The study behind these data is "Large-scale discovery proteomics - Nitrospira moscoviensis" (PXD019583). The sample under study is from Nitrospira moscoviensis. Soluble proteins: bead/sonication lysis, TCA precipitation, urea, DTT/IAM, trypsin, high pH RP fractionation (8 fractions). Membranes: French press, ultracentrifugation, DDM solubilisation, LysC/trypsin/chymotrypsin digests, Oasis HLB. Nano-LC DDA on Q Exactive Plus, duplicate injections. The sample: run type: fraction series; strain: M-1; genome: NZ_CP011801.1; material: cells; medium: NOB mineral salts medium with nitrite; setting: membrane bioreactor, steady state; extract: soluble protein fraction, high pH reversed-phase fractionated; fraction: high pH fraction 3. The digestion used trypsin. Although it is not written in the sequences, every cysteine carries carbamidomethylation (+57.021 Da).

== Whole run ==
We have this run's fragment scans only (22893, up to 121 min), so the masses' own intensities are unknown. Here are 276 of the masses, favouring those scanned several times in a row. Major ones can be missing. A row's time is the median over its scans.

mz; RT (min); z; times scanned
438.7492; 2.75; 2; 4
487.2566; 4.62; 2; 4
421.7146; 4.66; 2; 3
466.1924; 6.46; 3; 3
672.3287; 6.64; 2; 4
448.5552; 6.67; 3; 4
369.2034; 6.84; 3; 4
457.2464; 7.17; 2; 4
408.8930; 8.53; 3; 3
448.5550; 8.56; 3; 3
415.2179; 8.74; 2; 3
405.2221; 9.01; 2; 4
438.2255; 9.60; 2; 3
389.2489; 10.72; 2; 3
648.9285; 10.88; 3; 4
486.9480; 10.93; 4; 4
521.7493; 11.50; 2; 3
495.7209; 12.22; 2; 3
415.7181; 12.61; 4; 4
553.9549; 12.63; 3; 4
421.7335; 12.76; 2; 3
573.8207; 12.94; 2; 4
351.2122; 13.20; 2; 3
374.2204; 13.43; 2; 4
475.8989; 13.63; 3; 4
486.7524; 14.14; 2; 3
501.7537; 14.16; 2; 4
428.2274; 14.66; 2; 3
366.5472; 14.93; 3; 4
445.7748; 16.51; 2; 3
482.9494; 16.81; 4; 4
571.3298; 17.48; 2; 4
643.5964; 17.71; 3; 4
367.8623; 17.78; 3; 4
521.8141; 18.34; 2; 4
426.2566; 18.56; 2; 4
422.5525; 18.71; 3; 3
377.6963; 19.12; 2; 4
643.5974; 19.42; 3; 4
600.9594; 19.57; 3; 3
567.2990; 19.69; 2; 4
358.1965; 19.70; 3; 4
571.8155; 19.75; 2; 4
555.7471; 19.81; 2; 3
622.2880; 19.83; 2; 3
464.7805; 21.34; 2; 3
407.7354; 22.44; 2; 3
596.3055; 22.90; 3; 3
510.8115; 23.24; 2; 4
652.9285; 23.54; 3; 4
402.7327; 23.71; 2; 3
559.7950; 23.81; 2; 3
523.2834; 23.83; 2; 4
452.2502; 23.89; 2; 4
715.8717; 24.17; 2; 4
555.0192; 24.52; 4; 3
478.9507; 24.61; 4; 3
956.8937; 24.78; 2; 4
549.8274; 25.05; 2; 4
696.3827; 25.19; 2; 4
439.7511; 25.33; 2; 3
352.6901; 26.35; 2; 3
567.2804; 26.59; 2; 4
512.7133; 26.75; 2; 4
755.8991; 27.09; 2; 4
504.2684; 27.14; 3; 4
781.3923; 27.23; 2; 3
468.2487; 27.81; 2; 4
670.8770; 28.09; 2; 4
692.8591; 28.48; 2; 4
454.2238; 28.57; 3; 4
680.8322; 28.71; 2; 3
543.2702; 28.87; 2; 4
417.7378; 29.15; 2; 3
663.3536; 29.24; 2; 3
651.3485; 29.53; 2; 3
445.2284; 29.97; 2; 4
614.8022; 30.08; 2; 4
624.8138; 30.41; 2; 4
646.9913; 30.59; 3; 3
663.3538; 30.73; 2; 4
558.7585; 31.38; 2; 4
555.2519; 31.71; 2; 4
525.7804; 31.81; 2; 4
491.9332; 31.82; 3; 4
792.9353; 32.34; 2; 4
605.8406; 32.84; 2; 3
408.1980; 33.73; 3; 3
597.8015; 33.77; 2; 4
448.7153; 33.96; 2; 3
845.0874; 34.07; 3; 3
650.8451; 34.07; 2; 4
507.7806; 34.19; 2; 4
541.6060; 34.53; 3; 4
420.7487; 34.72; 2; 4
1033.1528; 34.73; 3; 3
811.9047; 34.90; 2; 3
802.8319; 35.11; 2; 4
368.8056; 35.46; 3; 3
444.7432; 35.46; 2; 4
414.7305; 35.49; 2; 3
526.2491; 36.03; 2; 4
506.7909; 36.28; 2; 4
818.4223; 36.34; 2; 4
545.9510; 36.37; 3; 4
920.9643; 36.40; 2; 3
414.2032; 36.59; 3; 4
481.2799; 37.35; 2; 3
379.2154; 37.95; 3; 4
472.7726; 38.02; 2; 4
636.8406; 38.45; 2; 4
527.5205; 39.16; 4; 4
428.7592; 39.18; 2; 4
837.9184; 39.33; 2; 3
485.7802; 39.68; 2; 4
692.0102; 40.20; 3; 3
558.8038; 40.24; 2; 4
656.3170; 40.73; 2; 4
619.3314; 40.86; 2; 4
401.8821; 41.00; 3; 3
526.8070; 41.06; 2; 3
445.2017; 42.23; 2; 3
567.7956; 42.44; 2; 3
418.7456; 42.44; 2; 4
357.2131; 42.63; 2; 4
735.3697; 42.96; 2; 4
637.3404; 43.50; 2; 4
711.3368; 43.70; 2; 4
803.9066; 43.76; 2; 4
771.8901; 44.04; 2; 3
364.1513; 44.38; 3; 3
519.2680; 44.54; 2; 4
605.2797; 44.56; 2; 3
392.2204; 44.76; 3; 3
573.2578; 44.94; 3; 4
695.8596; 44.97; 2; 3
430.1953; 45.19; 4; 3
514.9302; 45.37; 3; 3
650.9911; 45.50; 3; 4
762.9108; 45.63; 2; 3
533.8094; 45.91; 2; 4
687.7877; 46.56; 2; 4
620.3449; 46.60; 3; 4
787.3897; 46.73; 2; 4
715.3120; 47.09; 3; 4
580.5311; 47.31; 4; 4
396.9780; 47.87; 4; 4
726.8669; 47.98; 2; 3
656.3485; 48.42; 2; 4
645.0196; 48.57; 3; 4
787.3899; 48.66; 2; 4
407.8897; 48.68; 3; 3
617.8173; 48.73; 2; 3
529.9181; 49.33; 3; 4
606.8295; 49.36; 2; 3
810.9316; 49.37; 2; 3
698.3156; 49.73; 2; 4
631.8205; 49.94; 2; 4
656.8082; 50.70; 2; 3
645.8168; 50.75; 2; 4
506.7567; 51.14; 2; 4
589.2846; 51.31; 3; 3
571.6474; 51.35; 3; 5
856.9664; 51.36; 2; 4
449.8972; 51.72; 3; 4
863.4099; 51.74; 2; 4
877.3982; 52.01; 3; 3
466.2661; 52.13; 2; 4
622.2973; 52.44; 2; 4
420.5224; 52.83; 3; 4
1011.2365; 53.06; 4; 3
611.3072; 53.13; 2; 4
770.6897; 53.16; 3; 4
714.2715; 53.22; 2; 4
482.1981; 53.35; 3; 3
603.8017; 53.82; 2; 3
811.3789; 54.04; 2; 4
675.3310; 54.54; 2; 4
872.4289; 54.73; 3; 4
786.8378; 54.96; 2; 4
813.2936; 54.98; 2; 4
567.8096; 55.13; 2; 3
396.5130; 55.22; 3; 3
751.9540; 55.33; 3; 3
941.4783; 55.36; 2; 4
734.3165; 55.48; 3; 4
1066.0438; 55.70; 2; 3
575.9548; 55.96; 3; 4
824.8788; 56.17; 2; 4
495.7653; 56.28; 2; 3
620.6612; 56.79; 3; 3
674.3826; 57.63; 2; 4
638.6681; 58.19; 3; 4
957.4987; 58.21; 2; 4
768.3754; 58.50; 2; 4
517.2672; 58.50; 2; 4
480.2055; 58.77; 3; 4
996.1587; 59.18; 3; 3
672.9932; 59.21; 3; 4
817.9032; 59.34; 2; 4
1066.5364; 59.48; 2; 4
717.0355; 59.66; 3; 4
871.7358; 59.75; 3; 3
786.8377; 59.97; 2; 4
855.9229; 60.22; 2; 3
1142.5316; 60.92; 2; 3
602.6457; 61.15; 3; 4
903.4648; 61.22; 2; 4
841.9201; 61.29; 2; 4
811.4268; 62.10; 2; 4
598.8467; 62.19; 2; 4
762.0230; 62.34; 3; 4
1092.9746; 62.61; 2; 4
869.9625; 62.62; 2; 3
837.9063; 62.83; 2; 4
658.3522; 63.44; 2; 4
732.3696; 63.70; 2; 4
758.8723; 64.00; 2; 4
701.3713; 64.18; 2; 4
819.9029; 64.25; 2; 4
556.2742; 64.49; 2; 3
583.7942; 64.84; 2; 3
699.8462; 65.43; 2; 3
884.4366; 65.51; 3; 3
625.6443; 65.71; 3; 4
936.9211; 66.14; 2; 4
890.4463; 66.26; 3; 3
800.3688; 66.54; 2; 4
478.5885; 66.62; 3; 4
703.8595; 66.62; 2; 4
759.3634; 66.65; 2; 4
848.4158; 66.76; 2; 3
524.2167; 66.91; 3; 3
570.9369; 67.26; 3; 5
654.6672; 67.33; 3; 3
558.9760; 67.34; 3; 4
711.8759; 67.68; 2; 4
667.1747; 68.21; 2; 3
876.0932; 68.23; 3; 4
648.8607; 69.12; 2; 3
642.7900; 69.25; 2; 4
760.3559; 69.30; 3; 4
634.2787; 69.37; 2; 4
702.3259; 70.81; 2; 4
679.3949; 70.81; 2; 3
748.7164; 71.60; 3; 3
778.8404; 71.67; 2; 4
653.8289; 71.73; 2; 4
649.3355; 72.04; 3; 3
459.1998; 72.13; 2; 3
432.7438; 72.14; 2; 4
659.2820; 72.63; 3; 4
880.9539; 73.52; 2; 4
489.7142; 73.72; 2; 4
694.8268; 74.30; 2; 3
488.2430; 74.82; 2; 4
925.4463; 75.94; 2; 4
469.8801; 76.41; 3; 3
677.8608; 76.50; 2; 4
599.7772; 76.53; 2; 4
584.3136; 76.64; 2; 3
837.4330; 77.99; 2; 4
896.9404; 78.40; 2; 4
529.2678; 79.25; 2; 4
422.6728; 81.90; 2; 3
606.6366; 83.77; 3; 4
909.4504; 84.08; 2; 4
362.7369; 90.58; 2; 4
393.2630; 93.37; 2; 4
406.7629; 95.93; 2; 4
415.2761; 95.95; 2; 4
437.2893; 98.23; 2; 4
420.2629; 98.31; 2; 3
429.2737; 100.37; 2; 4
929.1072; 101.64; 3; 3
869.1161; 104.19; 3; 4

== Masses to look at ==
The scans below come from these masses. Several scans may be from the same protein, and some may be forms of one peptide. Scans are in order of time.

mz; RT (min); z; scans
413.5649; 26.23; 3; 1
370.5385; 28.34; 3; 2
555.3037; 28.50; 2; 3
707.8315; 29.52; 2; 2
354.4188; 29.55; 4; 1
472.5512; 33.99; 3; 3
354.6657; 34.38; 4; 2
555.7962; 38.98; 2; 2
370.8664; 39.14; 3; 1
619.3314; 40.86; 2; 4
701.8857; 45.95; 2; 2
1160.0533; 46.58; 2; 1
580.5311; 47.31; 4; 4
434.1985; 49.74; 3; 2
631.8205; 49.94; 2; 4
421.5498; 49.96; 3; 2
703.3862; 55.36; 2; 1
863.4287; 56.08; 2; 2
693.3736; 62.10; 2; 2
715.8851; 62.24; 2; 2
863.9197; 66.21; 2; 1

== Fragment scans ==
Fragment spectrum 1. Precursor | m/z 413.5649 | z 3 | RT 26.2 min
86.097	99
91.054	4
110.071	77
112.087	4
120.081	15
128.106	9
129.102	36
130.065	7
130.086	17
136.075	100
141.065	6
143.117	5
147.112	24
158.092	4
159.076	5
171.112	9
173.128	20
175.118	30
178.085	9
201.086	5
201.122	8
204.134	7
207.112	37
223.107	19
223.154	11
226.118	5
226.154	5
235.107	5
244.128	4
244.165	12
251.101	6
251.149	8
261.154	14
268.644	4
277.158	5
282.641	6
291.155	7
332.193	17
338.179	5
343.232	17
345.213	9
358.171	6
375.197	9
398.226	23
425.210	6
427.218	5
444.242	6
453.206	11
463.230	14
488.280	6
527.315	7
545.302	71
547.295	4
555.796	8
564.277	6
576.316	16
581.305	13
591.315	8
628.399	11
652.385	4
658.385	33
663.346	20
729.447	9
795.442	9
Assigned peaks: 86.10 is immonium L/I, 110.07 is immonium H, 112.09 is immonium R-NH3, 143.12 is int IG-CO, 158.09 is y(1)-NH3+, 171.11 is int IG, 173.13 is int SI-CO, 175.12 is y(1)+, 201.09 is int AE, 201.12 is int SI, 223.15 is int IH-CO, 226.12 is b(2)-H2O+, 244.13 is b(2)+, 251.15 is int IH, 282.64 is b(5)-NH3++, 291.16 is b(5)++, 338.18 is int SIH, 358.17 is y(3)-NH3+, 375.20 is y(3)+, 398.23 is y(7)++, 427.22 is b(4)-NH3+, 444.24 is b(4)+, 453.21 is int N[+0.9840]SIH, 488.28 is y(4)+, 545.30 is y(5)+, 555.80 is y(10)++, 564.28 is b(5)-NH3+, 581.31 is b(5)+, 658.39 is y(6)+, 795.44 is y(7)+
Candidate peptides:
#1 KN[+0.9840]SIHIGIAER 98%
From: Plastocyanin-like domain-containing protein (NITMOv2_3660, A0A0K2GHG0)

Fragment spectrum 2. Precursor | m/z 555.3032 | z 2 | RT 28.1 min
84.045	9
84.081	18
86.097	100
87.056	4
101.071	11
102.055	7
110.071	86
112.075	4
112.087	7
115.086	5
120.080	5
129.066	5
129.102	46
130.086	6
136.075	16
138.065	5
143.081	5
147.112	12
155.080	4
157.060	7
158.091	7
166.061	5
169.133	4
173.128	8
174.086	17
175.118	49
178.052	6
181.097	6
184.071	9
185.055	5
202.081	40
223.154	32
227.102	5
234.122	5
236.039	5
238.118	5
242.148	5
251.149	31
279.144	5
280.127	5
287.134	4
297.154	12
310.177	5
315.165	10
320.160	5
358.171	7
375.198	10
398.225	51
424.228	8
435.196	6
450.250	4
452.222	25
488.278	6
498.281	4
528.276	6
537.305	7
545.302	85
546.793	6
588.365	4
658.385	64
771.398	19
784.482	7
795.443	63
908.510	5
Relative to scan 1, the neutral mass is about 129.08 Da lighter. Recurring here: that scan's y(1)+, y(3)+, y(4)+, y(5)+, y(6)+, y(7)+ and y(7)++. Moved by the same mass: scan 1's b(4)+ to 315.17 (b(3)+ here), b(5)+ to 452.22 (b(4)+ here).
Assigned peaks: 84.05 is immonium E-H2O, 86.10 is immonium L/I, 87.06 is a(1)+, 102.06 is immonium E, 110.07 is immonium H, 112.09 is immonium R-NH3, 158.09 is y(1)-NH3+, 174.09 is a(2)+, 175.12 is y(1)+, 184.07 is b(2)-H2O+, 185.06 is b(2)-NH3+, 202.08 is b(2)+, 223.15 is int IH-CO, 242.15 is int GIA, 251.15 is int IH, 287.13 is y(2)-NH3+, 297.15 is b(3)-H2O+, 315.17 is b(3)+, 358.17 is y(3)-NH3+, 375.20 is y(3)+, 398.23 is y(7)++, 424.23 is a(4)+, 435.20 is b(4)-NH3+, 452.22 is b(4)+, 488.28 is y(4)+, 498.28 is y(9)++, 528.28 is y(5)-NH3+, 545.30 is y(5)+, 546.79 is parent-NH3++, 658.39 is y(6)+, 795.44 is y(7)+
Candidate peptides:
#1 NSIHIGIAER 99%
From: Plastocyanin-like domain-containing protein (NITMOv2_3660, A0A0K2GHG0)

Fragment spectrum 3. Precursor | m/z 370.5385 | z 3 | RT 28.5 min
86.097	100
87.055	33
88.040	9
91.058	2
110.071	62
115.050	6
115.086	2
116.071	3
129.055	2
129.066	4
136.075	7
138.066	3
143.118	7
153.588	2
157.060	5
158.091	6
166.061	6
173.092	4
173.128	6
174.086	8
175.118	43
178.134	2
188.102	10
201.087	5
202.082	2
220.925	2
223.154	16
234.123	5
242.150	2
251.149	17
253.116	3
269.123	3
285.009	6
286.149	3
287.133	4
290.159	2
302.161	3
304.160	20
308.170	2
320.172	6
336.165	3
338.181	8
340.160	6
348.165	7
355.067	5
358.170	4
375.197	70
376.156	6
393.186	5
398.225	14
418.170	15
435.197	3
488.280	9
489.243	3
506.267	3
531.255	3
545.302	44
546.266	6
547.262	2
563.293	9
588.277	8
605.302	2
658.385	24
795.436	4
The same neutral mass as scan 2, in a different charge state and at about the same time. The peaks in common include scan 2's b(2)+, y(1)+, y(3)+, y(4)+, y(5)+, y(6)+, y(7)+ and y(7)++.
Assigned peaks: 86.10 is immonium L/I, 87.06 is a(1)+, 110.07 is immonium H, 158.09 is y(1)-NH3+, 173.09 is int AE-CO, 174.09 is a(2)+, 175.12 is y(1)+, 188.10 is y(3)++, 201.09 is int AE, 202.08 is b(2)+, 223.15 is int IH-CO, 242.15 is int GIA, 251.15 is int IH, 286.15 is y(2)-H2O+, 287.13 is y(2)-NH3+, 304.16 is y(2)+, 308.17 is int HIG, 320.17 is int SIH-H2O, 338.18 is int SIH, 358.17 is y(3)-NH3+, 375.20 is y(3)+, 398.23 is y(7)++, 435.20 is b(4)-NH3+, 488.28 is y(4)+, 545.30 is y(5)+, 605.30 is b(6)-NH3+, 658.39 is y(6)+, 795.44 is y(7)+
Candidate peptides:
#1 NSIHIGIAER 99%
From: Plastocyanin-like domain-containing protein (NITMOv2_3660, A0A0K2GHG0)

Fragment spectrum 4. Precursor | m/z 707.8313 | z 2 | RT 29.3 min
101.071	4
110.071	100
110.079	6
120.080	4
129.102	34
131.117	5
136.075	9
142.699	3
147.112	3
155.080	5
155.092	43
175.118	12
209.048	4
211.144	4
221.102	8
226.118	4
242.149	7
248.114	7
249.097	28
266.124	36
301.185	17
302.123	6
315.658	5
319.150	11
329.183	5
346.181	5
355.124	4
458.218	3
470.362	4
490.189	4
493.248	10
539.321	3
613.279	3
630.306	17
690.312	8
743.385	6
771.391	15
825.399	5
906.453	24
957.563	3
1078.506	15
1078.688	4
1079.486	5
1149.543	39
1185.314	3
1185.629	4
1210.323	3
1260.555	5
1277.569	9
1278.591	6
Assigned peaks: 101.07 is immonium Q, 110.07 is immonium H, 120.08 is immonium F, 136.08 is immonium Y, 175.12 is y(1)+, 248.11 is b(2)-H2O+, 249.10 is b(2)-NH3+, 266.12 is b(2)+, 319.15 is b(3)-H2O+, 346.18 is y(3)+, 493.25 is y(4)+, 613.28 is y(5)-NH3+, 630.31 is y(5)+, 743.39 is y(6)+, 906.45 is y(7)+, 1078.51 is y(9)+, 1149.54 is y(10)+, 1260.56 is y(11)-NH3+
Candidate peptides:
#1 HQAGDYIHFNGR 99%
From: Plastocyanin-like domain-containing protein (NITMOv2_3660, A0A0K2GHG0)

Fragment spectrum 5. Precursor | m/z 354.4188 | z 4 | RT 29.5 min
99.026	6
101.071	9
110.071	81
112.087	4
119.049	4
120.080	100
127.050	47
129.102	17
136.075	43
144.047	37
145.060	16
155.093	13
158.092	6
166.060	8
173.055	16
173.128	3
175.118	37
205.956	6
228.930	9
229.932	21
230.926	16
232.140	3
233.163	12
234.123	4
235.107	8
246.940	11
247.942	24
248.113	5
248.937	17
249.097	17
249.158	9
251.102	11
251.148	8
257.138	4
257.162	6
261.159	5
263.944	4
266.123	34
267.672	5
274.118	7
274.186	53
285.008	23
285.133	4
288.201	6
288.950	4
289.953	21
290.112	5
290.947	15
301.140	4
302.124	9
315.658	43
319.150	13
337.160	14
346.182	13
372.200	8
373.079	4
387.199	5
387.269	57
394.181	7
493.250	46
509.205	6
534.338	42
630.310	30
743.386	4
Same neutral mass as scan 4, at another charge and at about the same time. The peaks in common include that scan's b(2)+, y(1)+, y(3)+, y(4)+, y(5)+ and y(6)+.
Assigned peaks: 101.07 is immonium Q, 110.07 is immonium H, 112.09 is immonium R-NH3, 120.08 is immonium F, 136.08 is immonium Y, 145.06 is int GD-CO, 158.09 is y(1)-NH3+, 173.06 is int GD, 175.12 is y(1)+, 232.14 is y(2)+, 248.11 is b(2)-H2O+, 249.10 is b(2)-NH3+, 251.15 is int IH, 257.14 is int HF-CO, 266.12 is b(2)+, 285.13 is int HF, 315.66 is y(5)++, 319.15 is b(3)-H2O+, 337.16 is b(3)+, 346.18 is y(3)+, 372.20 is y(6)++, 394.18 is b(4)+, 493.25 is y(4)+, 509.21 is b(5)+, 630.31 is y(5)+, 743.39 is y(6)+
Candidate peptides:
#1 HQAGDYIHFNGR 99%
From: Plastocyanin-like domain-containing protein (NITMOv2_3660, A0A0K2GHG0)

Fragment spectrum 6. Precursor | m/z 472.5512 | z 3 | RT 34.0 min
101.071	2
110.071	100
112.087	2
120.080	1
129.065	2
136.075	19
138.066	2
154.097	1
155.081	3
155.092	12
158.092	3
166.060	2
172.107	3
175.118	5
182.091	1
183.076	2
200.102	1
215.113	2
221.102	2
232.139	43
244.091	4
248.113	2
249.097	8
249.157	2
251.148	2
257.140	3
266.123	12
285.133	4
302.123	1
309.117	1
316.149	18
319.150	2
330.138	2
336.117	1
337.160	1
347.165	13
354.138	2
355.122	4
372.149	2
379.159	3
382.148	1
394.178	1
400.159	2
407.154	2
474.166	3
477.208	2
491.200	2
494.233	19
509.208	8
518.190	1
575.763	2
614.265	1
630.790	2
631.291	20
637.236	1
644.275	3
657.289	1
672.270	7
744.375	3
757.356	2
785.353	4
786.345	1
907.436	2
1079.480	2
Compared with scan 4, the neutral mass is about 0.98 Da heavier. The peaks in common include scan 4's b(2)+ and y(1)+. Moved by the same mass: scan 4's y(3)+ to 347.17, y(4)+ to 494.23, y(5)+ to 631.29, y(6)+ to 744.38, y(7)+ to 907.44.
Assigned peaks: 101.07 is immonium Q, 110.07 is immonium H, 112.09 is immonium R-NH3, 120.08 is immonium F, 129.07 is int AG, 136.08 is immonium Y, 158.09 is y(1)-NH3+, 172.11 is int QA-CO, 175.12 is y(1)+, 200.10 is int QA, 215.11 is y(2)-NH3+, 232.14 is y(2)+, 244.09 is int AGD, 248.11 is b(2)-H2O+, 249.10 is b(2)-NH3+, 251.15 is int IH, 257.14 is int HF-CO, 266.12 is b(2)+, 285.13 is int HF, 316.15 is y(5)++, 319.15 is b(3)-H2O+, 330.14 is y(3)-NH3+, 336.12 is int GDY, 337.16 is b(3)+, 347.17 is y(3)+, 372.15 is int QAGD, 394.18 is b(4)+, 400.16 is int HFN[+0.9840], 407.15 is int AGDY, 477.21 is y(4)-NH3+, 491.20 is b(5)-H2O+, 494.23 is y(4)+, 509.21 is b(5)+, 575.76 is y(10)++, 614.27 is y(5)-NH3+, 630.79 is y(11)-H2O++, 631.29 is y(5)+, 644.28 is a(6)+, 672.27 is b(6)+, 744.38 is y(6)+, 757.36 is a(7)+, 785.35 is b(7)+, 907.44 is y(7)+, 1079.48 is y(9)+
Candidate peptides:
#1 HQAGDYIHFN[+0.9840]GR 99%
From: Plastocyanin-like domain-containing protein (NITMOv2_3660, A0A0K2GHG0)

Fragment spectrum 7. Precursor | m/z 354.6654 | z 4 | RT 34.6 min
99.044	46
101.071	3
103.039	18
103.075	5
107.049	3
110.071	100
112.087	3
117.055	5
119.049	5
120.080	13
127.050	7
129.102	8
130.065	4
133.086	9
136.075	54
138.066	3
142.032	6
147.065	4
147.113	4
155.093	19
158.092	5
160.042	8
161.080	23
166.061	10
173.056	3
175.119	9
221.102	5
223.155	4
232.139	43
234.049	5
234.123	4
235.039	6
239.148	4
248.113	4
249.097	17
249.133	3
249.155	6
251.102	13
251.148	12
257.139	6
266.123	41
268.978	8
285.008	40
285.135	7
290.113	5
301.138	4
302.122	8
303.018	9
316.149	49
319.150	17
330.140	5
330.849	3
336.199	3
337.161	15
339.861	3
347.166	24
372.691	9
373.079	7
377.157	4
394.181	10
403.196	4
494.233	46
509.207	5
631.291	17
Same neutral mass as scan 6, in a different charge state. Recurring here: scan 6's b(4)+, b(5)+, y(1)+, y(2)+, y(3)+, y(4)+, y(5)+ and y(5)++.
Assigned peaks: 101.07 is immonium Q, 110.07 is immonium H, 112.09 is immonium R-NH3, 120.08 is immonium F, 136.08 is immonium Y, 158.09 is y(1)-NH3+, 173.06 is int GD, 175.12 is y(1)+, 223.16 is int IH-CO, 232.14 is y(2)+, 248.11 is b(2)-H2O+, 249.10 is b(2)-NH3+, 251.15 is int IH, 257.14 is int HF-CO, 266.12 is b(2)+, 285.14 is int HF, 316.15 is y(5)++, 319.15 is b(3)-H2O+, 330.14 is y(3)-NH3+, 337.16 is b(3)+, 347.17 is y(3)+, 372.69 is y(6)++, 377.16 is b(4)-NH3+, 394.18 is b(4)+, 494.23 is y(4)+, 509.21 is b(5)+, 631.29 is y(5)+
Candidate peptides:
#1 HQAGDYIHFN[+0.9840]GR 99%
From: Plastocyanin-like domain-containing protein (NITMOv2_3660, A0A0K2GHG0)

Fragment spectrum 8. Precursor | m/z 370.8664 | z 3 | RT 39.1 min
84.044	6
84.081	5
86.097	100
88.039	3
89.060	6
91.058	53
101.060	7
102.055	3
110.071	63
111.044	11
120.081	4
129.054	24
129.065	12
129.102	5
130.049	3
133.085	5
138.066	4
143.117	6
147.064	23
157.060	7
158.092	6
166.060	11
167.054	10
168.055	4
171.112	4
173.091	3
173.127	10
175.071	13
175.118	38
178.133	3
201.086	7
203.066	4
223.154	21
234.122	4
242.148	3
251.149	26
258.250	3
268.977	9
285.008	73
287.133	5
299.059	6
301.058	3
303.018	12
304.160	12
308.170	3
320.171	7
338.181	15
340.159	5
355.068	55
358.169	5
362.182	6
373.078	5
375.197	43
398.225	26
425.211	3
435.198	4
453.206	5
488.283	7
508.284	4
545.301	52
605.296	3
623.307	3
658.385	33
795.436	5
Relative to scan 3, this peptide measures about 0.98 Da heavier. Recurring here: that scan's y(1)+, y(2)+, y(3)+, y(4)+, y(5)+, y(6)+, y(7)+ and y(7)++. Moved by the same mass: scan 3's b(2)+ to 203.07.
Assigned peaks: 84.04 is immonium E-H2O, 86.10 is immonium L/I, 88.04 is a(1)+, 102.06 is immonium E, 110.07 is immonium H, 143.12 is int IG-CO, 158.09 is y(1)-NH3+, 171.11 is int IG, 173.09 is int AE-CO, 175.07 is a(2)+, 175.12 is y(1)+, 201.09 is int AE, 203.07 is b(2)+, 223.15 is int IH-CO, 242.15 is int GIA, 251.15 is int IH, 287.13 is y(2)-NH3+, 304.16 is y(2)+, 308.17 is int HIG, 320.17 is int SIH-H2O, 338.18 is int SIH, 358.17 is y(3)-NH3+, 375.20 is y(3)+, 398.23 is y(7)++, 425.21 is a(4)+, 435.20 is b(4)-H2O+, 453.21 is b(4)+, 488.28 is y(4)+, 545.30 is y(5)+, 605.30 is b(6)-H2O+, 623.31 is b(6)+, 658.39 is y(6)+, 795.44 is y(7)+
Candidate peptides:
#1 N[+0.9840]SIHIGIAER 98%
From: Plastocyanin-like domain-containing protein (NITMOv2_3660, A0A0K2GHG0)

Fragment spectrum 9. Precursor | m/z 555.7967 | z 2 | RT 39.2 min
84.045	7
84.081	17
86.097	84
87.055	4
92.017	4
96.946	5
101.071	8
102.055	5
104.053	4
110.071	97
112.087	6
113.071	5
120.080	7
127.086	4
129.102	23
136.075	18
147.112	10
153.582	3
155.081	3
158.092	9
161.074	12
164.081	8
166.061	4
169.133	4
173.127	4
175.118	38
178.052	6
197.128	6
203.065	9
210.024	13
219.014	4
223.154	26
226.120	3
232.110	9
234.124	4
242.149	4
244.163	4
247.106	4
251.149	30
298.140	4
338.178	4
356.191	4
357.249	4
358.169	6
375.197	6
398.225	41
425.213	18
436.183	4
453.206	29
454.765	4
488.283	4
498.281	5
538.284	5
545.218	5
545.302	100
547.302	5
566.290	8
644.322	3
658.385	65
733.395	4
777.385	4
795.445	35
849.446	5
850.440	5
The same neutral mass as scan 8, at another charge and at about the same time. Recurring here: that scan's b(4)+, y(1)+, y(3)+, y(4)+, y(5)+, y(6)+, y(7)+ and y(7)++.
Assigned peaks: 84.05 is immonium E-H2O, 86.10 is immonium L/I, 102.06 is immonium E, 110.07 is immonium H, 112.09 is immonium R-NH3, 158.09 is y(1)-NH3+, 175.12 is y(1)+, 203.07 is b(2)+, 223.15 is int IH-CO, 242.15 is int GIA, 251.15 is int IH, 298.14 is b(3)-H2O+, 338.18 is int SIH, 358.17 is y(3)-NH3+, 375.20 is y(3)+, 398.23 is y(7)++, 425.21 is a(4)+, 436.18 is b(4)-NH3+, 453.21 is b(4)+, 454.77 is y(8)++, 488.28 is y(4)+, 498.28 is y(9)++, 545.30 is y(5)+, 566.29 is b(5)+, 658.39 is y(6)+, 795.45 is y(7)+
Candidate peptides:
#1 N[+0.9840]SIHIGIAER 99%
From: Plastocyanin-like domain-containing protein (NITMOv2_3660, A0A0K2GHG0)

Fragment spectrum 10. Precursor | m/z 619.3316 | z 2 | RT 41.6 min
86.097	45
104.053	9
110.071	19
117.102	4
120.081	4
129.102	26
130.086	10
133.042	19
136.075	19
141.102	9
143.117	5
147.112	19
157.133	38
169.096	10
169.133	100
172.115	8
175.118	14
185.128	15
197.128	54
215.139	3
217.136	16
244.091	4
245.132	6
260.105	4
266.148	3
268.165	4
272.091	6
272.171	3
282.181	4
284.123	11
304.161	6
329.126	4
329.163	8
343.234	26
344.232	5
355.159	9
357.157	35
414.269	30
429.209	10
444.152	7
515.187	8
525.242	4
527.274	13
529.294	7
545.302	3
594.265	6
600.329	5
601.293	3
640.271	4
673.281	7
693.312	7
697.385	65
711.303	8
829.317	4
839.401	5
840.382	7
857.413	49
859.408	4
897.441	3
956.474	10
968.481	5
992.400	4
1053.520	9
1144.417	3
Assigned peaks: 86.10 is immonium L/I, 129.10 is y(1)-H2O+, 130.09 is y(1)-NH3+, 133.04 is immonium C(cam), 141.10 is int PA-CO, 147.11 is y(1)+, 157.13 is a(2)+, 169.10 is int PA, 169.13 is int PV-CO, 185.13 is b(2)+, 197.13 is int PV, 260.11 is int VC, 268.17 is int APV, 282.18 is b(3)+, 284.12 is int PAD, 329.13 is int CPA, 343.23 is y(3)+, 355.16 is int PADA, 357.16 is int PVC, 414.27 is y(4)+, 429.21 is y(8)++, 444.15 is int CPAD, 527.27 is y(10)++, 529.29 is y(5)+, 600.33 is y(6)+, 640.27 is int PVCPAD, 697.39 is y(7)+, 839.40 is y(8)-H2O+, 840.38 is y(8)-NH3+, 857.41 is y(8)+, 956.47 is y(9)+, 1053.52 is y(10)+
Candidate peptides:
#1 ALPVCPADAPVK 99%
From: Plastocyanin-like domain-containing protein (NITMOv2_3660, A0A0K2GHG0)

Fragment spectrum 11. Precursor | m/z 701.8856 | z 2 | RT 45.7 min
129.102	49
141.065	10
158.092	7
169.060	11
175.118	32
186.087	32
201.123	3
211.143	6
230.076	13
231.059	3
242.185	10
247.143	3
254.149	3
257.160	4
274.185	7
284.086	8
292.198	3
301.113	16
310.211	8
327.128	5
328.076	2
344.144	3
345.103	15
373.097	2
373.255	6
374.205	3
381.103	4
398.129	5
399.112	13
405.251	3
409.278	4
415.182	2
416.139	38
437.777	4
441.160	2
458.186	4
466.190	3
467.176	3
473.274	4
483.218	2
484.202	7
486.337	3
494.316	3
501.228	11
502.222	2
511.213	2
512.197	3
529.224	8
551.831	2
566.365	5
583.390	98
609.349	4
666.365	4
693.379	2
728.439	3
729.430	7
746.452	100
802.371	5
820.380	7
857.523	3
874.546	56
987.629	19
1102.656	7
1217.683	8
Assigned peaks: 158.09 is a(2)+, 169.06 is b(2)-NH3+, 175.12 is y(1)+, 186.09 is b(2)+, 211.14 is int PL, 230.08 is int ND, 231.06 is int DD, 242.19 is int LK, 257.16 is y(2)-NH3+, 274.19 is y(2)+, 284.09 is b(3)-NH3+, 301.11 is b(3)+, 310.21 is int PLV, 344.14 is int DDL, 345.10 is int NDD, 373.26 is y(3)+, 374.21 is int YPL, 398.13 is b(4)-H2O+, 399.11 is b(4)-NH3+, 405.25 is int LKY, 409.28 is int PLVV, 416.14 is b(4)+, 437.78 is y(7)++, 458.19 is int NDDL, 473.27 is int YPLV, 486.34 is y(4)+, 494.32 is y(8)++, 501.23 is a(5)+, 511.21 is b(5)-H2O+, 512.20 is b(5)-NH3+, 529.22 is b(5)+, 551.83 is y(9)++, 566.37 is y(5)-NH3+, 583.39 is y(5)+, 609.35 is y(10)++, 666.37 is y(11)++, 729.43 is y(6)-NH3+, 746.45 is y(6)+, 802.37 is b(7)-H2O+, 820.38 is b(7)+, 857.52 is y(7)-NH3+, 874.55 is y(7)+, 987.63 is y(8)+, 1102.66 is y(9)+, 1217.68 is y(10)+
Candidate peptides:
#1 ANDDLKYPLVVR 99%
From: Plastocyanin-like domain-containing protein (NITMOv2_3660, A0A0K2GHG0)

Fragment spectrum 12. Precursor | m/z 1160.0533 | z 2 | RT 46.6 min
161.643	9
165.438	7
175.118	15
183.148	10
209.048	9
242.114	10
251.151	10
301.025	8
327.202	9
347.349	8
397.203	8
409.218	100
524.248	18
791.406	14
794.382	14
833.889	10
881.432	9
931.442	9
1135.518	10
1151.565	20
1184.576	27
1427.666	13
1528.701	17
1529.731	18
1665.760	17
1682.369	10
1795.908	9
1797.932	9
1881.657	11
Assigned peaks: 175.12 is y(1)+, 242.11 is b(3)+, 251.15 is int IH, 409.22 is y(3)+, 524.25 is y(4)+, 791.41 is b(8)+, 794.38 is y(7)+, 881.43 is y(16)-NH3++, 931.44 is y(8)+, 1135.52 is b(11)+, 1151.57 is parent-NH3++, 1184.58 is y(11)+, 1427.67 is y(13)+, 1528.70 is y(14)+, 1665.76 is y(15)+, 1795.91 is b(18)+
Candidate peptides:
#1 SGPIADIHTNEPVGHGVNN[+0.9840]SFR 90%
From: Plastocyanin-like domain-containing protein (NITMOv2_3660, A0A0K2GHG0)

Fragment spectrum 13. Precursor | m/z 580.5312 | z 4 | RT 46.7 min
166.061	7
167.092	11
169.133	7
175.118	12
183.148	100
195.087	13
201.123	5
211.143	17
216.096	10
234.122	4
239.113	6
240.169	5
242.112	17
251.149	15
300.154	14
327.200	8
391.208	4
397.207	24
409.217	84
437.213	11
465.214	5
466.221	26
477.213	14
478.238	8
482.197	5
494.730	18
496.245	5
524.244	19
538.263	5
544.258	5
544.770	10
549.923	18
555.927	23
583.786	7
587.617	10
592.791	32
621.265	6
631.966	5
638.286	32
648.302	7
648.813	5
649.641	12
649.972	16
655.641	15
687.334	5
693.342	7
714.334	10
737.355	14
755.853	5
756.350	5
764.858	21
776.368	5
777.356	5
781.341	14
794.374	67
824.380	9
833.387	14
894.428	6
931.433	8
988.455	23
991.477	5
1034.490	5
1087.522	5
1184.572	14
Same neutral mass as scan 12, in a different charge state and at about the same time. The peaks in common include that scan's b(3)+, y(1)+, y(3)+, y(4)+, y(7)+, y(8)+ and y(11)+.
Assigned peaks: 167.09 is int GH-CO, 175.12 is y(1)+, 183.15 is int PI-CO, 195.09 is int GH, 211.14 is int PI, 216.10 is int TN, 239.11 is int HT, 242.11 is b(3)+, 251.15 is int IH, 300.15 is int IAD, 391.21 is y(3)-H2O+, 397.21 is int PIAD, 409.22 is y(3)+, 437.21 is int ADIH, 466.22 is y(8)++, 482.20 is int HTNE, 494.73 is y(9)++, 524.24 is y(4)+, 555.93 is y(15)+++, 583.79 is y(11)-H2O++, 592.79 is y(11)++, 621.27 is y(5)-NH3+, 631.97 is y(17)+++, 638.29 is y(5)+, 648.30 is y(12)-H2O++, 655.64 is y(18)+++, 693.34 is y(19)+++, 714.33 is y(13)++, 737.36 is y(6)+, 755.85 is y(14)-H2O++, 756.35 is y(14)-NH3++, 764.86 is y(14)++, 776.37 is y(7)-H2O+, 777.36 is y(7)-NH3+, 794.37 is y(7)+, 824.38 is y(15)-H2O++, 833.39 is y(15)++, 931.43 is y(8)+, 988.46 is y(9)+, 1087.52 is y(10)+, 1184.57 is y(11)+
Candidate peptides:
#1 SGPIADIHTNEPVGHGVNN[+0.9840]SFR 99%
From: Plastocyanin-like domain-containing protein (NITMOv2_3660, A0A0K2GHG0)

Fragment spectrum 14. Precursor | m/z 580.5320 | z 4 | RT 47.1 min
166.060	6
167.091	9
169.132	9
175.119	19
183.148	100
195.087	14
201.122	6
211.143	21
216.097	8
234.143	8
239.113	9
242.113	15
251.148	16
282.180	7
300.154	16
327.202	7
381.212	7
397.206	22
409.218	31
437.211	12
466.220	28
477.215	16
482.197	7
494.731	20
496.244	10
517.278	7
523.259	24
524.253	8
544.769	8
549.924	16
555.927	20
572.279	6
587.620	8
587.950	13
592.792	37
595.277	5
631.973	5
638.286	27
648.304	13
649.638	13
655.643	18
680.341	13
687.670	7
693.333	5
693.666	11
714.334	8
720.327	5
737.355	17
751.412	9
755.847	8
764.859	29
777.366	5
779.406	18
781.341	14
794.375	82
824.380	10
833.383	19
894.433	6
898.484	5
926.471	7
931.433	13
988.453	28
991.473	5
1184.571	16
Same precursor as scan 13 and at about the same time. A modification may sit on another residue here, which would move the fragments between the two sites. Recurring here: scan 13's y(11)+, y(11)++, y(13)++, y(14)++, y(15)++, y(15)+++, y(18)+++ and y(19)+++.
Assigned peaks: 167.09 is int GH-CO, 175.12 is y(1)+, 183.15 is int PI-CO, 195.09 is int GH, 211.14 is int PI, 216.10 is int TN, 239.11 is int HT, 242.11 is b(3)+, 251.15 is int IH, 282.18 is int PIA, 300.15 is int IAD, 397.21 is int PIAD, 409.22 is y(3)+, 437.21 is int ADIH, 466.22 is y(8)++, 482.20 is int HTNE, 494.73 is y(9)++, 523.26 is y(4)+, 555.93 is y(15)+++, 592.79 is y(11)++, 638.29 is y(5)+, 648.30 is y(12)-H2O++, 655.64 is y(18)+++, 693.33 is y(19)+++, 693.67 is y(19)+++ isotope, 714.33 is y(13)++, 720.33 is y(6)-NH3+, 737.36 is y(6)+, 755.85 is y(14)-H2O++, 764.86 is y(14)++, 794.38 is y(7)+, 824.38 is y(15)-H2O++, 833.38 is y(15)++, 931.43 is y(8)+, 988.45 is y(9)+, 1184.57 is y(11)+
Candidate peptides:
#1 SGPIADIHTNEPVGHGVN[+0.9840]NSFR 65%
#2 SGPIADIHTNEPVGHGVNN[+0.9840]SFR 30%
Localization is not certain.
From: Plastocyanin-like domain-containing protein (NITMOv2_3660, A0A0K2GHG0)

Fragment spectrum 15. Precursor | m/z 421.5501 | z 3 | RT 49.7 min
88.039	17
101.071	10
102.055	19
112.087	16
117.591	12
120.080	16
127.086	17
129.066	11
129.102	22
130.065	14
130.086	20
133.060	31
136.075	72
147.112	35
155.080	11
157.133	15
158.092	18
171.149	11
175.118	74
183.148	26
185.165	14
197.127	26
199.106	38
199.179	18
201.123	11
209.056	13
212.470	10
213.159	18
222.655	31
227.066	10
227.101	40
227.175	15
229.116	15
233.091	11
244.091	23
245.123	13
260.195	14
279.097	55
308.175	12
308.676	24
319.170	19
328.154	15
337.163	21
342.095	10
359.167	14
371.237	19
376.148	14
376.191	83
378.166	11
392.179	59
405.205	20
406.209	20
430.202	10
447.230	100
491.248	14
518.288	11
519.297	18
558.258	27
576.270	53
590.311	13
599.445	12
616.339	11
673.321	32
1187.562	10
Assigned peaks: 88.04 is immonium D, 101.07 is int AG-CO, 102.06 is immonium E, 112.09 is immonium R-NH3, 129.07 is int AG, 136.08 is immonium Y, 158.09 is y(1)-NH3+, 175.12 is y(1)+, 185.17 is int LV-CO, 197.13 is int VP, 199.11 is int PE-CO, 201.12 is int DL-CO, 213.16 is int LV, 227.10 is int PE, 229.12 is int DL, 245.12 is y(2)-NH3+, 279.10 is b(2)+, 319.17 is y(3)+, 328.15 is y(7)-H2O++, 337.16 is y(7)++, 359.17 is y(4)-NH3+, 376.19 is y(4)+, 392.18 is b(3)+, 430.20 is y(5)-NH3+, 447.23 is y(5)+, 491.25 is b(4)+, 558.26 is y(6)-H2O+, 576.27 is y(6)+, 590.31 is b(5)+, 673.32 is y(7)+
Candidate peptides:
#1 YDLVVPEAGGSR 99%
From: Plastocyanin-like domain-containing protein (NITMOv2_3660, A0A0K2GHG0)

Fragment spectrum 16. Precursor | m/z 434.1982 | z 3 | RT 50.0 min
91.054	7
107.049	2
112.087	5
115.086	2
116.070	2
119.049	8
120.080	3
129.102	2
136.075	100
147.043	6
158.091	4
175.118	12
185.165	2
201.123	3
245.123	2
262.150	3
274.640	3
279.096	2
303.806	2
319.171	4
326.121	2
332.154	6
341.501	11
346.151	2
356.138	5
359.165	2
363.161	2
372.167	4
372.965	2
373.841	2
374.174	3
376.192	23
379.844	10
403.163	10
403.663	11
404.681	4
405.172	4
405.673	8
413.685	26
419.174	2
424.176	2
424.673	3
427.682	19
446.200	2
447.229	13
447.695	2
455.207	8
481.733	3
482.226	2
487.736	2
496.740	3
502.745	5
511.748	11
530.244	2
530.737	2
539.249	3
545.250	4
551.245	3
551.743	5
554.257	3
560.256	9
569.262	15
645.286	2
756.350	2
Against scan 15, this peptide measures about 37.94 Da heavier. The peaks in common include scan 15's b(2)+, y(1)+, y(3)+, y(4)+ and y(5)+. Shifted by that mass, divided by the ion's charge: scan 15's y(7)++ to 356.14.
Assigned peaks: 112.09 is immonium R-NH3, 136.08 is immonium Y, 158.09 is y(1)-NH3+, 175.12 is y(1)+, 245.12 is y(2)-NH3+, 262.15 is y(2)+, 279.10 is b(2)+, 303.81 is y(9)+++, 319.17 is y(3)+, 341.50 is y(10)+++, 356.14 is y(7)++, 359.17 is y(4)-NH3+, 376.19 is y(4)+, 379.84 is y(11)+++, 405.67 is y(8)++, 446.20 is y(9)-H2O++, 447.23 is y(5)+, 455.21 is y(9)++, 502.75 is y(10)-H2O++, 511.75 is y(10)++, 560.26 is y(11)-H2O++, 569.26 is y(11)++
Candidate peptides:
#1 YDLVVPEAGGSR + a calcium ion in place of two protons (+37.947 Da) (site open) 90%
From: Plastocyanin-like domain-containing protein (NITMOv2_3660, A0A0K2GHG0)

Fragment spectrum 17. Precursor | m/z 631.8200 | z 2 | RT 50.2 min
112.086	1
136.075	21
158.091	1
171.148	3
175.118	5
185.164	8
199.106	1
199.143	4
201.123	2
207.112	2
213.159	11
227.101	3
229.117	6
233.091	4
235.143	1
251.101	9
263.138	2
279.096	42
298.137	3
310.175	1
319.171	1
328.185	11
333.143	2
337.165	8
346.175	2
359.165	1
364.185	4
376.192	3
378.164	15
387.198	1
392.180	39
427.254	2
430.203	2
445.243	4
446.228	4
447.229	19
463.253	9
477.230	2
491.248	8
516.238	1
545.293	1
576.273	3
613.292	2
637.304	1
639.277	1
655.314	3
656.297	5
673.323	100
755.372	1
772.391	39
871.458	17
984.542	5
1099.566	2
The same neutral mass as scan 15, at another charge and at about the same time. The peaks in common include that scan's b(4)+, y(1)+, y(3)+, y(4)+, y(5)+, y(6)+, y(7)+ and y(7)++.
Assigned peaks: 112.09 is immonium R-NH3, 136.08 is immonium Y, 158.09 is y(1)-NH3+, 171.15 is int VV-CO, 175.12 is y(1)+, 185.16 is int LV-CO, 199.11 is int PE-CO, 199.14 is int VV, 201.12 is int DL-CO, 213.16 is int LV, 227.10 is int PE, 229.12 is int DL, 251.10 is a(2)+, 279.10 is b(2)+, 298.14 is int PEA, 319.17 is y(3)+, 328.19 is int DLV, 337.17 is y(7)++, 359.17 is y(4)-NH3+, 364.19 is a(3)+, 376.19 is y(4)+, 392.18 is b(3)+, 427.25 is int DLVV, 430.20 is y(5)-NH3+, 447.23 is y(5)+, 463.25 is a(4)+, 491.25 is b(4)+, 576.27 is y(6)+, 655.31 is y(7)-H2O+, 656.30 is y(7)-NH3+, 673.32 is y(7)+, 772.39 is y(8)+, 871.46 is y(9)+, 984.54 is y(10)+, 1099.57 is y(11)+
Candidate peptides:
#1 YDLVVPEAGGSR 99%
From: Plastocyanin-like domain-containing protein (NITMOv2_3660, A0A0K2GHG0)

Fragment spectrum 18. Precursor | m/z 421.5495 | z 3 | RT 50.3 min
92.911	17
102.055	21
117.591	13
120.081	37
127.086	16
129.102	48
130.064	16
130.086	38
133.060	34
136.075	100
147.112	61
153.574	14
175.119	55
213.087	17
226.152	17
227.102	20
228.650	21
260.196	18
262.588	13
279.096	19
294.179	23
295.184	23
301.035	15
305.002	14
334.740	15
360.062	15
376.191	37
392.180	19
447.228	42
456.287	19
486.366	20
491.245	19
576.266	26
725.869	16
Same neutral mass as scan 17, at another charge and at about the same time. Recurring here: scan 17's b(2)+, b(3)+, b(4)+, y(1)+, y(4)+, y(5)+ and y(6)+.
Assigned peaks: 102.06 is immonium E, 136.08 is immonium Y, 175.12 is y(1)+, 279.10 is b(2)+, 376.19 is y(4)+, 392.18 is b(3)+, 447.23 is y(5)+, 491.25 is b(4)+, 576.27 is y(6)+
Candidate peptides:
#1 YDLVVPEAGGSR 99%
From: Plastocyanin-like domain-containing protein (NITMOv2_3660, A0A0K2GHG0)

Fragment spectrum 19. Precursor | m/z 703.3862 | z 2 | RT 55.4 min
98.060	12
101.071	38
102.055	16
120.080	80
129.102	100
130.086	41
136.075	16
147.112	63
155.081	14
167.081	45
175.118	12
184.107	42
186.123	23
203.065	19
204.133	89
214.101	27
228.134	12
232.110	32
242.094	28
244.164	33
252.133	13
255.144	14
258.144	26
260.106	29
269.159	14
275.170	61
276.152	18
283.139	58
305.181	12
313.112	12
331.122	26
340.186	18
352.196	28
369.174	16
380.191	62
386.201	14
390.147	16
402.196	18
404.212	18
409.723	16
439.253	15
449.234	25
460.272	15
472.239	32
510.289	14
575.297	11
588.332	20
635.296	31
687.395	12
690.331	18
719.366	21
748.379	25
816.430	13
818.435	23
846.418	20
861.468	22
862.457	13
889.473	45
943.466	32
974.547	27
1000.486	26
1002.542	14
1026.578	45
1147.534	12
Assigned peaks: 101.07 is immonium Q, 102.06 is immonium E, 129.10 is y(1)-H2O+, 130.09 is y(1)-NH3+, 147.11 is y(1)+, 186.12 is y(2)-H2O+, 204.13 is y(2)+, 252.13 is b(3)+, 258.14 is y(3)-NH3+, 275.17 is y(3)+, 283.14 is int PGQ, 340.19 is int PIE, 352.20 is a(4)+, 380.19 is b(4)+, 386.20 is y(4)-H2O+, 404.21 is y(4)+, 439.25 is int PIEV, 510.29 is int PIEVA, 588.33 is y(6)+, 687.40 is y(7)+, 719.37 is b(7)+, 818.44 is b(8)+, 889.47 is b(9)+, 1026.58 is y(10)+
Candidate peptides:
#1 PPGQPIEVALEAGK 98%
From: Plastocyanin-like domain-containing protein (NITMOv2_3660, A0A0K2GHG0)

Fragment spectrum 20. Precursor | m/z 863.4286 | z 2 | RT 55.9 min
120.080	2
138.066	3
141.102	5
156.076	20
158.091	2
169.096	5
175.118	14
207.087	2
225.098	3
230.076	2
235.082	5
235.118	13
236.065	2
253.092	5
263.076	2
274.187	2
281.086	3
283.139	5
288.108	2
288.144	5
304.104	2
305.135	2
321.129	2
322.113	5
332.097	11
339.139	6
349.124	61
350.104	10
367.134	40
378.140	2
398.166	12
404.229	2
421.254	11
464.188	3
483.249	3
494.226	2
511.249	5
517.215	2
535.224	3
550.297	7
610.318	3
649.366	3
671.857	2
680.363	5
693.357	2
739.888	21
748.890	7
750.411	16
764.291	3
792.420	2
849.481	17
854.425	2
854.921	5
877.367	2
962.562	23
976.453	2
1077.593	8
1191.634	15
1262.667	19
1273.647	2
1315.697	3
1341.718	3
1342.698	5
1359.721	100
Assigned peaks: 120.08 is immonium F, 141.10 is int PA-CO, 158.09 is y(1)-NH3+, 169.10 is int PA, 175.12 is y(1)+, 225.10 is int DH-CO, 230.08 is b(2)+, 235.12 is int HP, 253.09 is int DH, 274.19 is y(2)+, 283.14 is int PAN, 339.14 is a(3)+, 349.12 is b(3)-H2O+, 350.10 is b(3)-NH3+, 367.13 is b(3)+, 398.17 is int PAND, 404.23 is y(3)-NH3+, 421.25 is y(3)+, 464.19 is b(4)+, 511.25 is int PANDI, 517.22 is b(5)-H2O+, 535.22 is b(5)+, 550.30 is y(4)+, 610.32 is int PANDIV, 649.37 is y(5)+, 671.86 is y(12)-NH3++, 680.36 is y(12)++, 739.89 is y(13)-H2O++, 748.89 is y(13)++, 750.41 is y(6)+, 764.29 is b(7)+, 849.48 is y(7)+, 854.43 is parent-H2O++, 854.92 is parent-NH3++, 877.37 is b(8)+, 962.56 is y(8)+, 976.45 is b(9)+, 1077.59 is y(9)+, 1191.63 is y(10)+, 1262.67 is y(11)+, 1341.72 is y(12)-H2O+, 1342.70 is y(12)-NH3+, 1359.72 is y(12)+
Candidate peptides:
#1 NDHPANDIVTVEFVR 99%
From: Plastocyanin-like domain-containing protein (NITMOv2_3660, A0A0K2GHG0)

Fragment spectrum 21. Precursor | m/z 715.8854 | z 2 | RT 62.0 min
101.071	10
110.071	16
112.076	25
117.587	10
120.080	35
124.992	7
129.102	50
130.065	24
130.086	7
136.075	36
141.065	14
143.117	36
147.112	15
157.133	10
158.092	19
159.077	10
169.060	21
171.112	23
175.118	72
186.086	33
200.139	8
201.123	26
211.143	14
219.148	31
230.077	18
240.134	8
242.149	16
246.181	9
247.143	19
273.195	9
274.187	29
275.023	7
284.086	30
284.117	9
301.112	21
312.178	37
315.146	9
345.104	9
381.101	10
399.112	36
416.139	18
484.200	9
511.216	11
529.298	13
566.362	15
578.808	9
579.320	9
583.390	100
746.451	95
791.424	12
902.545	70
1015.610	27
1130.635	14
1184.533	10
Compared with scan 11, the neutral mass is about 28.00 Da heavier. Recurring here: scan 11's b(2)+, b(3)+, b(4)+, y(1)+, y(2)+, y(5)+ and y(6)+. Shifted by that mass: scan 11's y(7)+ to 902.55, y(8)+ to 1015.61, y(9)+ to 1130.64.
Assigned peaks: 136.08 is immonium Y, 158.09 is a(2)+, 169.06 is b(2)-NH3+, 175.12 is y(1)+, 186.09 is b(2)+, 211.14 is int PL, 230.08 is int ND, 274.19 is y(2)+, 284.09 is b(3)-NH3+, 301.11 is b(3)+, 345.10 is int NDD, 399.11 is b(4)-NH3+, 416.14 is b(4)+, 511.22 is b(5)-H2O+, 566.36 is y(5)-NH3+, 583.39 is y(5)+, 746.45 is y(6)+, 902.55 is y(7)+, 1015.61 is y(8)+, 1130.64 is y(9)+
Candidate peptides:
#1 ANDDLK[+27.9949]YPLVVR 90%
From: Plastocyanin-like domain-containing protein (NITMOv2_3660, A0A0K2GHG0)

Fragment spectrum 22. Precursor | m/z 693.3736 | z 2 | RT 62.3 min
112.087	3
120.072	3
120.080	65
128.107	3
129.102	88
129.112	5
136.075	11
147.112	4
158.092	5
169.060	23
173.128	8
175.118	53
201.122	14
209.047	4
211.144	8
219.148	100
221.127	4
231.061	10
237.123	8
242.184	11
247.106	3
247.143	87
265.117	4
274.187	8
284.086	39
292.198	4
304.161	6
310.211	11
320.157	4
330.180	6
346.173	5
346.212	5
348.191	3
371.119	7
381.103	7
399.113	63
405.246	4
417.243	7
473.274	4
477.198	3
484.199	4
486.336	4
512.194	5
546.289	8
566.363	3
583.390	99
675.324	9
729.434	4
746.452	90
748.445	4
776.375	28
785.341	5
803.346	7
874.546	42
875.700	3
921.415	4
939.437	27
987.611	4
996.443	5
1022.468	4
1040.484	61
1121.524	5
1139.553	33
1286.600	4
Against scan 11, this peptide measures about 17.02 Da lighter. Shared peaks include scan 11's y(1)+, y(2)+, y(4)+, y(5)+, y(6)+ and y(7)+. Moved by the same mass: scan 11's b(2)+ to 169.06, b(3)+ to 284.09, b(4)+ to 399.11, b(5)+ to 512.19, b(7)+ to 803.35.
Assigned peaks: 112.09 is immonium R-NH3, 129.11 is immonium R, 136.08 is immonium Y, 158.09 is y(1)-NH3+, 169.06 is b(2)+, 175.12 is y(1)+, 274.19 is y(2)+, 284.09 is b(3)+, 310.21 is int PLV, 371.12 is a(4)+, 381.10 is b(4)-H2O+, 399.11 is b(4)+, 405.25 is int LKY, 473.27 is int YPLV, 484.20 is a(5)+, 486.34 is y(4)+, 512.19 is b(5)+, 566.36 is y(5)-NH3+, 583.39 is y(5)+, 746.45 is y(6)+, 785.34 is b(7)-H2O+, 803.35 is b(7)+, 874.55 is y(7)+
Candidate peptides:
#1 AN[-17.0265]DDLKYPLVVR 75%
From: Plastocyanin-like domain-containing protein (NITMOv2_3660, A0A0K2GHG0), if the peptide is right

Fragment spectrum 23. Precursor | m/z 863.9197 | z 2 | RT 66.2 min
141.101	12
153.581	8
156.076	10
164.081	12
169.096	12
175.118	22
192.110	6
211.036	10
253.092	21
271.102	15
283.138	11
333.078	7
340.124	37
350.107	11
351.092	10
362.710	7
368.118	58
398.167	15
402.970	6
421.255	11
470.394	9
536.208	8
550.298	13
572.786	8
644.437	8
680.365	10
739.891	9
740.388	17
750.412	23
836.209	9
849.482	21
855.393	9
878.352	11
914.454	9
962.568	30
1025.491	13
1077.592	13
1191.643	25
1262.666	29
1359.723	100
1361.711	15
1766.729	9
Relative to scan 20, the neutral mass is about 0.98 Da heavier. Shared peaks include scan 20's y(6)+, y(7)+, y(8)+, y(9)+, y(10)+, y(11)+, y(12)+ and y(12)++. Moved by the same mass: scan 20's b(3)+ to 368.12, b(5)+ to 536.21, b(8)+ to 878.35.
Assigned peaks: 141.10 is int PA-CO, 169.10 is int PA, 175.12 is y(1)+, 253.09 is int DH, 283.14 is int PAN, 340.12 is a(3)+, 350.11 is b(3)-H2O+, 351.09 is b(3)-NH3+, 368.12 is b(3)+, 398.17 is int PAND, 421.26 is y(3)+, 536.21 is b(5)+, 550.30 is y(4)+, 680.37 is y(12)++, 739.89 is y(13)-H2O++, 740.39 is y(13)-NH3++, 750.41 is y(6)+, 849.48 is y(7)+, 878.35 is b(8)+, 962.57 is y(8)+, 1077.59 is y(9)+, 1191.64 is y(10)+, 1262.67 is y(11)+, 1359.72 is y(12)+
Candidate peptides:
#1 N[+0.9840]DHPANDIVTVEFVR 90%
From: Plastocyanin-like domain-containing protein (NITMOv2_3660, A0A0K2GHG0)

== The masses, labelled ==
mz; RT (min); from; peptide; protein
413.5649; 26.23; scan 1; KN[+0.9840]SIHIGIAER; Plastocyanin-like domain-containing protein (A0A0K2GHG0)
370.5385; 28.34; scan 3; NSIHIGIAER; Plastocyanin-like domain-containing protein (A0A0K2GHG0)
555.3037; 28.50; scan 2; NSIHIGIAER; Plastocyanin-like domain-containing protein (A0A0K2GHG0)
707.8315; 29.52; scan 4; HQAGDYIHFNGR; Plastocyanin-like domain-containing protein (A0A0K2GHG0)
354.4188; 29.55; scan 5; HQAGDYIHFNGR; Plastocyanin-like domain-containing protein (A0A0K2GHG0)
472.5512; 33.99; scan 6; HQAGDYIHFN[+0.9840]GR; Plastocyanin-like domain-containing protein (A0A0K2GHG0)
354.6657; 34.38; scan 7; HQAGDYIHFN[+0.9840]GR; Plastocyanin-like domain-containing protein (A0A0K2GHG0)
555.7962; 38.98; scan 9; N[+0.9840]SIHIGIAER; Plastocyanin-like domain-containing protein (A0A0K2GHG0)
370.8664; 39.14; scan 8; N[+0.9840]SIHIGIAER; Plastocyanin-like domain-containing protein (A0A0K2GHG0)
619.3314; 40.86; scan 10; ALPVCPADAPVK; Plastocyanin-like domain-containing protein (A0A0K2GHG0)
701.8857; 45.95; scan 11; ANDDLKYPLVVR; Plastocyanin-like domain-containing protein (A0A0K2GHG0)
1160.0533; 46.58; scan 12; SGPIADIHTNEPVGHGVNN[+0.9840]SFR; Plastocyanin-like domain-containing protein (A0A0K2GHG0)
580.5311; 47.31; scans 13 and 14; SGPIADIHTNEPVGHGVNN[+0.9840]SFR; Plastocyanin-like domain-containing protein (A0A0K2GHG0)
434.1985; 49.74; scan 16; YDLVVPEAGGSR plus a calcium ion in place of two protons (+37.947 Da), site not determined; Plastocyanin-like domain-containing protein (A0A0K2GHG0)
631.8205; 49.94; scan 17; YDLVVPEAGGSR; Plastocyanin-like domain-containing protein (A0A0K2GHG0)
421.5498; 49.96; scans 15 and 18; YDLVVPEAGGSR; Plastocyanin-like domain-containing protein (A0A0K2GHG0)
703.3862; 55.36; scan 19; PPGQPIEVALEAGK; Plastocyanin-like domain-containing protein (A0A0K2GHG0)
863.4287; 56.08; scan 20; NDHPANDIVTVEFVR; Plastocyanin-like domain-containing protein (A0A0K2GHG0)
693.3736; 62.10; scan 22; AN[-17.0265]DDLKYPLVVR (uncertain); Plastocyanin-like domain-containing protein (A0A0K2GHG0), if the peptide is right
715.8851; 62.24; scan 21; ANDDLK[+27.9949]YPLVVR; Plastocyanin-like domain-containing protein (A0A0K2GHG0)
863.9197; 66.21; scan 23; N[+0.9840]DHPANDIVTVEFVR; Plastocyanin-like domain-containing protein (A0A0K2GHG0)

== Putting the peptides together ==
- Scans 1, 2, 3, 4, 5, 6, 7, 8, 9, 10, 11, 12, 13, 14, 15, 16, 17, 18, 19, 20, 21 and 23: 9 peptides of Plastocyanin-like domain-containing protein (NITMOv2_3660, A0A0K2GHG0). These scans cover residues 774-785, 918-932, 984-1005, 1027-1040, 1145-1179 and 1217-1228 of its 1614 residues. Scan 22 may belong here too.